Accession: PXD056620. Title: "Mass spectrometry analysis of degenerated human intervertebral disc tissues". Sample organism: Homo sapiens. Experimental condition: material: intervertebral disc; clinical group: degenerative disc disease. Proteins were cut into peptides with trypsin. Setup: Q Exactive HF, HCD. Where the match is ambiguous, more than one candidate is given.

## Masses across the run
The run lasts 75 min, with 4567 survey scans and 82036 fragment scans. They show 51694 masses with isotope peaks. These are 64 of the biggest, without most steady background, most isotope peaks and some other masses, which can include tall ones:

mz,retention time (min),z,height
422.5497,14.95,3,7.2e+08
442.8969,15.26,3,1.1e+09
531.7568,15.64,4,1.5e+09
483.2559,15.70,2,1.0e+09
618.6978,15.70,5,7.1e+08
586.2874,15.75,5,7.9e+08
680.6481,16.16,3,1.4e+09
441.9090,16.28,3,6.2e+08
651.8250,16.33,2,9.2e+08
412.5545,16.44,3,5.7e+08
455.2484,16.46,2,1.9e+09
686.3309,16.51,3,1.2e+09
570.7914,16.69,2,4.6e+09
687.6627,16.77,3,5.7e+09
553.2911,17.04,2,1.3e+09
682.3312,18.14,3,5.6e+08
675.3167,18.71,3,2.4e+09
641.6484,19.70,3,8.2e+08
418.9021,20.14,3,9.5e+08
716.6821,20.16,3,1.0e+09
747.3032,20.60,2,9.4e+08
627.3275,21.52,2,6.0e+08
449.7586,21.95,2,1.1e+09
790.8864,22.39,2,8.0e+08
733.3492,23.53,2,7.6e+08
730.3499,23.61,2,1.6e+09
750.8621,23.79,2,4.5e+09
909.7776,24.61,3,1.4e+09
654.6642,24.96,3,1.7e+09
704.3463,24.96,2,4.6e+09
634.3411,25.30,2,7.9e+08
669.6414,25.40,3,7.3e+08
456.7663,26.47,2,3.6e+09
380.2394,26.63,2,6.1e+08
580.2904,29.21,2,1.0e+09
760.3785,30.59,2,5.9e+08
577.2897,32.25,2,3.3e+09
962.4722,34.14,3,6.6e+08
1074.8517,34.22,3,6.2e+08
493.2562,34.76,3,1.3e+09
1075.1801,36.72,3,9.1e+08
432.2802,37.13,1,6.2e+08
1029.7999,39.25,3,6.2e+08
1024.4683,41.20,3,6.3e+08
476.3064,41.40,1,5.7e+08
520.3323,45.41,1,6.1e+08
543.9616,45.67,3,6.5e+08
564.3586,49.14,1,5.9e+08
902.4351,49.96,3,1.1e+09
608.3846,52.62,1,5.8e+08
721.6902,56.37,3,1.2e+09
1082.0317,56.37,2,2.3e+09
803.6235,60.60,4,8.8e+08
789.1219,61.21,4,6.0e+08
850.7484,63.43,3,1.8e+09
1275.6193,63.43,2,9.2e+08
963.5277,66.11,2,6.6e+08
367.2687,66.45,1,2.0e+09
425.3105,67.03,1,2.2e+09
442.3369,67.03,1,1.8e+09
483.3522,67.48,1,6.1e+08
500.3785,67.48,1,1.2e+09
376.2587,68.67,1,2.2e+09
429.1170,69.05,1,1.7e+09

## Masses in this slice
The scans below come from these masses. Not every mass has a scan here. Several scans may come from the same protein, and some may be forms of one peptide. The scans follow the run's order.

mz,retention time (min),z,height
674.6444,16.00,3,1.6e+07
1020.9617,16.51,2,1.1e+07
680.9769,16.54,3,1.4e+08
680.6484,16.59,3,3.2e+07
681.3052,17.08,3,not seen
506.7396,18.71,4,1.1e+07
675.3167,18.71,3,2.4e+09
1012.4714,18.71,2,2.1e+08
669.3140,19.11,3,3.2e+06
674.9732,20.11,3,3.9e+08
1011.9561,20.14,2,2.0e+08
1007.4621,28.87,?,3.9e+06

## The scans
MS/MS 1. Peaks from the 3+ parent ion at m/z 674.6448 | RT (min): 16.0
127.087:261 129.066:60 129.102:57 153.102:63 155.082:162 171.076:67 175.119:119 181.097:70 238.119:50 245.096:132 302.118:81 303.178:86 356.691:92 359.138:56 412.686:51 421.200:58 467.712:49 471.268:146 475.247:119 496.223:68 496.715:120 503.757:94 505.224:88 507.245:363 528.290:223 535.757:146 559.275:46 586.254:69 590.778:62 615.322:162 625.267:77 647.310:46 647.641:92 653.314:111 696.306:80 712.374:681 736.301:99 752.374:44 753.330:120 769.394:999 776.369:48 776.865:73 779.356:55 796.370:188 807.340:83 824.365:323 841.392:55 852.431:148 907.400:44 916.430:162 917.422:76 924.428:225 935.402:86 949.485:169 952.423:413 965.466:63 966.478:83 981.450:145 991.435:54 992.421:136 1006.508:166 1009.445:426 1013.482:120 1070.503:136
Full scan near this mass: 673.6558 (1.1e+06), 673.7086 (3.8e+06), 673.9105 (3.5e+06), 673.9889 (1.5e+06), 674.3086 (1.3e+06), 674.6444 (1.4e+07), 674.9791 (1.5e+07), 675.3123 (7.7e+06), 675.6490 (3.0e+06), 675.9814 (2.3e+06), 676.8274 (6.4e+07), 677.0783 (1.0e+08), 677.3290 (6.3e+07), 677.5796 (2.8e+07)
Labelled peaks: y1 +R = 175.119 | y3 +GA = 303.178 | y5 +PA = 471.268 | y6 +G = 528.290 | y7 +S = 615.322 | y8 +P = 712.374 | y8^2 = 356.691 | y9 +G = 769.394 | y10 +M[+15.9949] = 916.430 | y11 +P = 1013.482 | y11^2 = 507.245 | y12 +G = 1070.503 | y12^2 = 535.757 | b5 = 496.223 | b6 +E = 625.267 | b7 +A = 696.306 | b8 +G = 753.330 | b9 +A = 824.365 | b9^2 = 412.686 | b10 +Q = 952.423 | b11 +G = 1009.445 | b11^2 = 505.224 | y9-NH3 = 752.374 | y10-CH4SO = 852.431 | y11-CH4SO = 949.485 | y11-CH4SO^2 = 475.247 | y12-CH4SO = 1006.508 | y12-CH4SO^2 = 503.757 | y13-H2O^2 = 590.778 | b8-NH3 = 736.301 | b9-NH3 = 807.340 | b10-NH3 = 935.402 | b10-H2O^2 = 467.712 | b11-H2O = 991.435 | b11-NH3 = 992.421 | b11-NH3^2 = 496.715 | a9 = 796.370 | a10 = 924.428 | a11 = 981.450 | prec-CH4SO^3 = 653.314 | int(GP-CO) = 127.087 | int(AG) = 129.066 | int(GP) = 155.082 | int(PM[+15.9949]) = 245.096 | int(GPM[+15.9949]) = 302.118 | int(GPM[+15.9949]G) = 359.138
Proposed peptide: QGD[-18.0106]RGEAGAQGPM[+15.9949]GPSGPAGAR (70%); else QGDRGE[-18.0106]AGAQGPM[+15.9949]GPSGPAGAR (5%); else QGD[-18.0106]RGEAGAQGP[+15.9949]MGPSGPAGAR (5%)

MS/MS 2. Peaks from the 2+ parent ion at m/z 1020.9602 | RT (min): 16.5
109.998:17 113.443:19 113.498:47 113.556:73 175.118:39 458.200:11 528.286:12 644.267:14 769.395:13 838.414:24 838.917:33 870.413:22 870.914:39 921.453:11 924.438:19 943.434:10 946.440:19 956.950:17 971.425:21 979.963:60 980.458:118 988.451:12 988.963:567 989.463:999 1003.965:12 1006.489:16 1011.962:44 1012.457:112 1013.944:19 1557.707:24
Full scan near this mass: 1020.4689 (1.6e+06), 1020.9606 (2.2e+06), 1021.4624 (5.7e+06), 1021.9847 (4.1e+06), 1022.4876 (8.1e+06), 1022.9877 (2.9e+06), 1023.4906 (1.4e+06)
Labelled peaks: y1 +R = 175.118 | y6 = 528.286 | y9 +GPS = 769.395 | y19^2 = 870.413 | b4 = 458.200 | b6 +GE = 644.267 | b10 = 971.425 | y19-CH4SO^2 = 838.414 | prec-CH4SO^2 = 988.963 | prec-H2O^2 = 1011.962 | prec-NH3^2 = 1012.457 | y19-CH4SO^2 iso1 = 838.917 | y19^2 iso1 = 870.914 | prec-CH4SO^2 iso1 = 989.463
Proposed peptide: Q[+0.9840]GDRGEAGAQGPM[+15.9949]GPSGPAGAR (55%); else Q[+0.9840]GDRGEAGAQGP[+15.9949]MGPSGPAGAR (30%)

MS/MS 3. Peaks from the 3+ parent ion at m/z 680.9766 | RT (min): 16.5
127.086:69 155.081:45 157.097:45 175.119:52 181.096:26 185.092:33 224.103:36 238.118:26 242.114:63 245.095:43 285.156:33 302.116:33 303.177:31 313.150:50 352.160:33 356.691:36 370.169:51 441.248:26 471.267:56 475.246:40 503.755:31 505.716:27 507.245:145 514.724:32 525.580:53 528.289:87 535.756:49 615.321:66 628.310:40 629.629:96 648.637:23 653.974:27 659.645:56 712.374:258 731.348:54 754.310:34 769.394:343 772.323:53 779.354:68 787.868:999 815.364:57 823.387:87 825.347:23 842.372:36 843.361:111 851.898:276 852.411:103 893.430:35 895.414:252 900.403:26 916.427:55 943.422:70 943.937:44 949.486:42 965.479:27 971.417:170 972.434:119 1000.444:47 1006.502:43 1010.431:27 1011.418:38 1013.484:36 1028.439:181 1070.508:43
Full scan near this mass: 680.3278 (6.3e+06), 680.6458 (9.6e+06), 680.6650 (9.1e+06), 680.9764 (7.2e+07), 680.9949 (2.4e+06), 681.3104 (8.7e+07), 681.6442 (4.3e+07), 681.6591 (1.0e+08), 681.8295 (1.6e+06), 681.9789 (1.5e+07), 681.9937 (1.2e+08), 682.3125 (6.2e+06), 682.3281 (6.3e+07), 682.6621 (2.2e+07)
Labelled peaks: y1 +R = 175.119 | y3 +GA = 303.177 | y5 +PA = 471.267 | y6 +G = 528.289 | y7 +S = 615.321 | y8 +P = 712.374 | y8^2 = 356.691 | y9 +G = 769.394 | y10 +M[+15.9949] = 916.427 | y11 +P = 1013.484 | y11^2 = 507.245 | y12 +G = 1070.508 | y12^2 = 535.756 | b8 = 772.323 | b9 +A = 843.361 | b10 +Q = 971.417 | b11 +G = 1028.439 | b11^2 = 514.724 | y11-CH4SO = 949.486 | y11-CH4SO^2 = 475.246 | y12-CH4SO = 1006.502 | y12-CH4SO^2 = 503.755 | b8-H2O = 754.310 | b9-H2O = 825.347 | b11-H2O = 1010.431 | b11-NH3 = 1011.418 | b11-H2O^2 = 505.716 | a9 = 815.364 | a10 = 943.422 | a11 = 1000.444 | prec-CH4SO^3 = 659.645 | int(GPS-H2O) = 224.103 | int(GPS) = 242.114 | int(GPM[+15.9949]) = 302.116 | int(SGPA) = 313.150
Proposed peptide: Q[+0.9840]GDRGEAGAQGPM[+15.9949]GPSGPAGAR (80%); else Q[+0.9840]GDRGEAGAQGP[+15.9949]MGPSGPAGAR (15%)

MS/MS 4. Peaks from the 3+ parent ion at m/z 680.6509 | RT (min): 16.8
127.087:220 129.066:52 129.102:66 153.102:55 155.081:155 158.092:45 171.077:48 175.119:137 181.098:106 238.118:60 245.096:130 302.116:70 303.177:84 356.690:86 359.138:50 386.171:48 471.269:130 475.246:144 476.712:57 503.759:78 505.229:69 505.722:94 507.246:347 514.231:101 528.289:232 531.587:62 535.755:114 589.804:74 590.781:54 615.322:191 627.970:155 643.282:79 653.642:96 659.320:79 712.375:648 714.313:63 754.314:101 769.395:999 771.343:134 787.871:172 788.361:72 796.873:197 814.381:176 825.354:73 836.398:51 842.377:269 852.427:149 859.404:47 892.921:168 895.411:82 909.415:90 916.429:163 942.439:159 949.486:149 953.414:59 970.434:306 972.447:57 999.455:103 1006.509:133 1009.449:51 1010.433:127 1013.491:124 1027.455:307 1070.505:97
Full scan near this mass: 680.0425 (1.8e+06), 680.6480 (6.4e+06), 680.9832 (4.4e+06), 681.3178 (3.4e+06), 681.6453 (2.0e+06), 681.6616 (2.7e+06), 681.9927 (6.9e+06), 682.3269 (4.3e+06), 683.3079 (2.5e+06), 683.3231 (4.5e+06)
Labelled peaks: y1 +R = 175.119 | y3 +GA = 303.177 | y5 +PA = 471.269 | y6 +G = 528.289 | y7 +S = 615.322 | y8 +P = 712.375 | y8^2 = 356.690 | y9 +G = 769.395 | y10 +M[+15.9949] = 916.429 | y11 +P = 1013.491 | y11^2 = 507.246 | y12 +G = 1070.505 | y12^2 = 535.755 | b5 = 514.231 | b6 +E = 643.282 | b7 +A = 714.313 | b8 +G = 771.343 | b8^2 = 386.171 | b9 +A = 842.377 | b10 +Q = 970.434 | b11 +G = 1027.455 | y10-CH4SO = 852.427 | y11-CH4SO = 949.486 | y11-CH4SO^2 = 475.246 | y12-CH4SO = 1006.509 | y12-CH4SO^2 = 503.759 | y13-H2O^2 = 590.781 | b8-NH3 = 754.314 | b9-NH3 = 825.354 | b10-NH3 = 953.414 | b10-H2O^2 = 476.712 | b11-H2O = 1009.449 | b11-NH3 = 1010.433 | b11-H2O^2 = 505.229 | b11-NH3^2 = 505.722 | a2 = 158.092 | a9 = 814.381 | a10 = 942.439 | a11 = 999.455 | prec-CH4SO^3 = 659.320 | int(GP-CO) = 127.087 | int(AG) = 129.066 | int(GP) = 155.081 | int(PM[+15.9949]) = 245.096 | int(GPM[+15.9949]) = 302.116 | int(GPM[+15.9949]G) = 359.138
Proposed peptide: QGDRGEAGAQGPM[+15.9949]GPSGPAGAR (99%)

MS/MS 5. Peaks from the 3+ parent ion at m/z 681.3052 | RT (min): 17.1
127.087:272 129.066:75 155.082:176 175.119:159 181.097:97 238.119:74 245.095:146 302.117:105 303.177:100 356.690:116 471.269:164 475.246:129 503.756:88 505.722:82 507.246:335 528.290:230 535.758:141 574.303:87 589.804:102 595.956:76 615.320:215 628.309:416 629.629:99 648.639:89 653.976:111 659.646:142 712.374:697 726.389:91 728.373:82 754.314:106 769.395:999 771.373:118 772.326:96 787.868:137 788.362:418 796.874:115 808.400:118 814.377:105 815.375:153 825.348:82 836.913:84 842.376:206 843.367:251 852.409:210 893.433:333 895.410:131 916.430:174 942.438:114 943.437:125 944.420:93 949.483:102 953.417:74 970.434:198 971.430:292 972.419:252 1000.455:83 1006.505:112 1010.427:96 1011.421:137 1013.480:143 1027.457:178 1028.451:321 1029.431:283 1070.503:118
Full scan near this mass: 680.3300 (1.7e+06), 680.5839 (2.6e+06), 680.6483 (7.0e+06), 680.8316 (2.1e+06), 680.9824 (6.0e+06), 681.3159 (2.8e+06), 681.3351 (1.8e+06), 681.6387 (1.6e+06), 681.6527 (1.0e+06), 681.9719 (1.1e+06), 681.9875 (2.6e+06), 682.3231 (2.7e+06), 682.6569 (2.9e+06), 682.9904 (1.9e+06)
Against scan 4, the neutral mass is about 1.96 Da heavier. The peaks in common include scan 4's y8, y8^2, y9, y10, y11, y11^2, y12 and y12^2. Shifted by that mass: scan 4's b11 to 1029.431.
Labelled peaks: y1 +R = 175.119 | y3 +GA = 303.177 | y5 +PA = 471.269 | y6 +G = 528.290 | y7 +S = 615.320 | y8 +P = 712.374 | y8^2 = 356.690 | y9 +G = 769.395 | y10 +M[+15.9949] = 916.430 | y11 +P = 1013.480 | y11^2 = 507.246 | y12 +G = 1070.503 | y12^2 = 535.758 | b8 = 772.326 | b9 +A = 843.367 | b11 +Q[+0.9840]G = 1029.431 | y11-CH4SO = 949.483 | y11-CH4SO^2 = 475.246 | y12-CH4SO = 1006.505 | y12-CH4SO^2 = 503.756 | b8-H2O = 754.314 | b9-H2O = 825.348 | b11-H2O = 1011.421 | int(GP-CO) = 127.087 | int(AG) = 129.066 | int(GP) = 155.082 | int(PM[+15.9949]) = 245.095 | int(GPM[+15.9949]) = 302.117
Proposed peptide: Q[+0.9840]GDRGEAGAQ[+0.9840]GPM[+15.9949]GPSGPAGAR (55%); else Q[+0.9840]GDRGEAGAQGPM[+15.9949]GPSGPAGAR at M+1 (25%); else Q[+0.9840]GDRGEAGAQ[+0.9840]GP[+15.9949]MGPSGPAGAR (10%); else QGDRGEAGAQ[+0.9840]GPM[+15.9949]GPSGPAGAR at M+1 (10%)

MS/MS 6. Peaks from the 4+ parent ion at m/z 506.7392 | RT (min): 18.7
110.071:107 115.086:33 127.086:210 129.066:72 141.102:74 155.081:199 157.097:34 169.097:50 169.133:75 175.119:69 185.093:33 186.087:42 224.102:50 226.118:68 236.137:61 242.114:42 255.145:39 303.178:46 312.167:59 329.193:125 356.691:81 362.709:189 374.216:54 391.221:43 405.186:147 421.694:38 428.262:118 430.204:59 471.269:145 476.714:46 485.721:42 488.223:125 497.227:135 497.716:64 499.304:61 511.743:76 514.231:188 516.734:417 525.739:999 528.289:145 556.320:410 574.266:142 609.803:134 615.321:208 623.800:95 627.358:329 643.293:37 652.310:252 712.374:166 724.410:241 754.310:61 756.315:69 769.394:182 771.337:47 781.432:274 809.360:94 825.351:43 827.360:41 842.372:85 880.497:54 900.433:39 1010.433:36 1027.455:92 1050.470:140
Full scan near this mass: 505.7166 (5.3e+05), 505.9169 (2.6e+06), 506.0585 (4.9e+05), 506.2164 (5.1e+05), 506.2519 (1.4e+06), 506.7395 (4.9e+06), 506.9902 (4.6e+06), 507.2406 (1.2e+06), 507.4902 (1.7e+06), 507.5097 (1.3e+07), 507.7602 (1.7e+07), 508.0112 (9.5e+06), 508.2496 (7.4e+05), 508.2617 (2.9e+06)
Compared with scan 4, this peptide measures about 16.00 Da lighter. Recurring here: that scan's y1, y3, y5, y6, y7, y8, y8^2 and y9. Shifted by that mass: that scan's y10 to 900.433.
Labelled peaks: y1 +R = 175.119 | y3 +GA = 303.178 | y4 +A = 374.216 | y5 +P = 471.269 | y5^2 = 236.137 | y6 +G = 528.289 | y7 +S = 615.321 | y8 +P = 712.374 | y8^2 = 356.691 | y9 +G = 769.394 | y10 +M = 900.433 | b2 +QG = 186.087 | b8 = 771.337 | b9 +A = 842.372 | b9^2 = 421.694 | b10^2 +Q = 485.721 | b11 +G = 1027.455 | b8-NH3 = 754.310 | b9-NH3 = 825.351 | b10-H2O^2 = 476.714 | b11-NH3 = 1010.433 | int(GPS-H2O) = 224.102 | int(GPA) = 226.118 | int(GPS) = 242.114
Proposed peptide: QGDRGEAGAQGPMGPSGPAGAR (99%)

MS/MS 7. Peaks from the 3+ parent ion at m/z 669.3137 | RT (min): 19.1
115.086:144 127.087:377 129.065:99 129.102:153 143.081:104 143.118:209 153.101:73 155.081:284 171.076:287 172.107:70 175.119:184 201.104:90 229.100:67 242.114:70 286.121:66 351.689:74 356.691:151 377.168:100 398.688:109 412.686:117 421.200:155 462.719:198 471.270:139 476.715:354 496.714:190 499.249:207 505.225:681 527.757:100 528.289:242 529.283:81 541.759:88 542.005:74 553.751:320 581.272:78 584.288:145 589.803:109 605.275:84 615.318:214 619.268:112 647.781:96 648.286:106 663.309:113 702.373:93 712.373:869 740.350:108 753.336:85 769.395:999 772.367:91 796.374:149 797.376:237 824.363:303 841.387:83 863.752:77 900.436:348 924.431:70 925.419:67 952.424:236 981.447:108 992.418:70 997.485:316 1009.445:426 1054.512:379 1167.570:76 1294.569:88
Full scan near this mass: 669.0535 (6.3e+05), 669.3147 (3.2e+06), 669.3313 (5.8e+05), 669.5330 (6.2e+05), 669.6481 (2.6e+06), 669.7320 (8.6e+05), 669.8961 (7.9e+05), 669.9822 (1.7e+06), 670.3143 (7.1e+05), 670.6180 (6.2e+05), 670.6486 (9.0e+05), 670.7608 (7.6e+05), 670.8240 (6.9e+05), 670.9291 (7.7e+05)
Compared with scan 6, this peptide measures about 18.01 Da lighter. Shared peaks include scan 6's y1, y5, y6, y7, y8, y8^2, y9 and y10. Moved by the same mass, divided by the ion's charge: that scan's b8 to 753.336, b9 to 824.363, b9^2 to 412.686, b10^2 to 476.715, b11 to 1009.445.
Labelled peaks: y1 +R = 175.119 | y5 = 471.270 | y6 +G = 528.289 | y7 +S = 615.318 | y8 +P = 712.373 | y8^2 = 356.691 | y9 +G = 769.395 | y10 +M = 900.436 | y11 +P = 997.485 | y11^2 = 499.249 | y12 +G = 1054.512 | y12^2 = 527.757 | b8 = 753.336 | b8^2 = 377.168 | b9 +A = 824.363 | b9^2 = 412.686 | b10 +Q = 952.424 | b10^2 = 476.715 | b11 +G = 1009.445 | b11^2 = 505.225 | b12^2 +P = 553.751 | b13^2 +M = 619.268 | b14 +G = 1294.569 | b14^2 = 647.781 | b11-NH3 = 992.418 | b11-NH3^2 = 496.714 | a9 = 796.374 | a10 = 924.431 | a11 = 981.447 | prec-H2O^3 = 663.309 | int(GP-CO) = 127.087 | int(AG) = 129.065 | int(GP) = 155.081 | int(PM-CO) = 201.104 | int(PM) = 229.100 | int(GPS) = 242.114 | int(GPM) = 286.121 | b14^2 iso1 = 648.286
Proposed peptide: QGD[-18.0106]RGEAGAQGPMGPSGPAGAR (70%); else QGDRGE[-18.0106]AGAQGPMGPSGPAGAR (10%)

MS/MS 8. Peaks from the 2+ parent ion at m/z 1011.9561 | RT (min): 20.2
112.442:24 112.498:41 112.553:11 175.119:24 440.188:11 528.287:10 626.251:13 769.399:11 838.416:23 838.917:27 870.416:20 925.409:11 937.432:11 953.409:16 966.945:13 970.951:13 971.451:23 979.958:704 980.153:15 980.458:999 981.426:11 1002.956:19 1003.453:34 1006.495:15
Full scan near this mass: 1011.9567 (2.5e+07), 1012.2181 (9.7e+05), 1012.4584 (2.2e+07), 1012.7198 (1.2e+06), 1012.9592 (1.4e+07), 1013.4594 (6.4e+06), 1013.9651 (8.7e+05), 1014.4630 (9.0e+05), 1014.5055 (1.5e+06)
Against scan 4, this peptide measures about 17.03 Da lighter. The peaks in common include that scan's y1, y6 and y9. Shifted by that mass: that scan's b6 to 626.251, b10 to 953.409.
Labelled peaks: y1 +R = 175.119 | y6 = 528.287 | y9 +GPS = 769.399 | y19^2 = 870.416 | b4 = 440.188 | b6 +GE = 626.251 | b10 = 953.409 | y19-CH4SO^2 = 838.416 | a10 = 925.409 | prec-CH4SO^2 = 979.958 | prec-H2O^2 = 1002.956 | prec-NH3^2 = 1003.453 | y19-CH4SO^2 iso1 = 838.917 | prec-CH4SO^2 iso1 = 980.458
Proposed peptide: [-17.0265]-QGDRGEAGAQGPM[+15.9949]GPSGPAGAR (90%)

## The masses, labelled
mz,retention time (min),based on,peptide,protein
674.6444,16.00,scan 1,QGD[-18.0106]RGEAGAQGPM[+15.9949]GPSGPAGAR (site uncertain),COL2A1
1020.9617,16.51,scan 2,Q[+0.9840]GDRGEAGAQGPM[+15.9949]GPSGPAGAR (site uncertain),COL2A1
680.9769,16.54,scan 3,Q[+0.9840]GDRGEAGAQGPM[+15.9949]GPSGPAGAR (site uncertain),COL2A1
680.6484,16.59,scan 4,QGDRGEAGAQGPM[+15.9949]GPSGPAGAR,COL2A1
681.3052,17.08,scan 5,Q[+0.9840]GDRGEAGAQ[+0.9840]GPM[+15.9949]GPSGPAGAR (modification uncertain),COL2A1
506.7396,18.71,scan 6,QGDRGEAGAQGPMGPSGPAGAR,COL2A1
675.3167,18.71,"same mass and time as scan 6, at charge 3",QGDRGEAGAQGPMGPSGPAGAR,COL2A1
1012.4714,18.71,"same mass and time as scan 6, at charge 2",QGDRGEAGAQGPMGPSGPAGAR,COL2A1
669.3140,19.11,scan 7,QGD[-18.0106]RGEAGAQGPMGPSGPAGAR (uncertain),"COL2A1, if the peptide is right"
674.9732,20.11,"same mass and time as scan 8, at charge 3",[-17.0265]-QGDRGEAGAQGPM[+15.9949]GPSGPAGAR,COL2A1
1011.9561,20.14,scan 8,[-17.0265]-QGDRGEAGAQGPM[+15.9949]GPSGPAGAR,COL2A1
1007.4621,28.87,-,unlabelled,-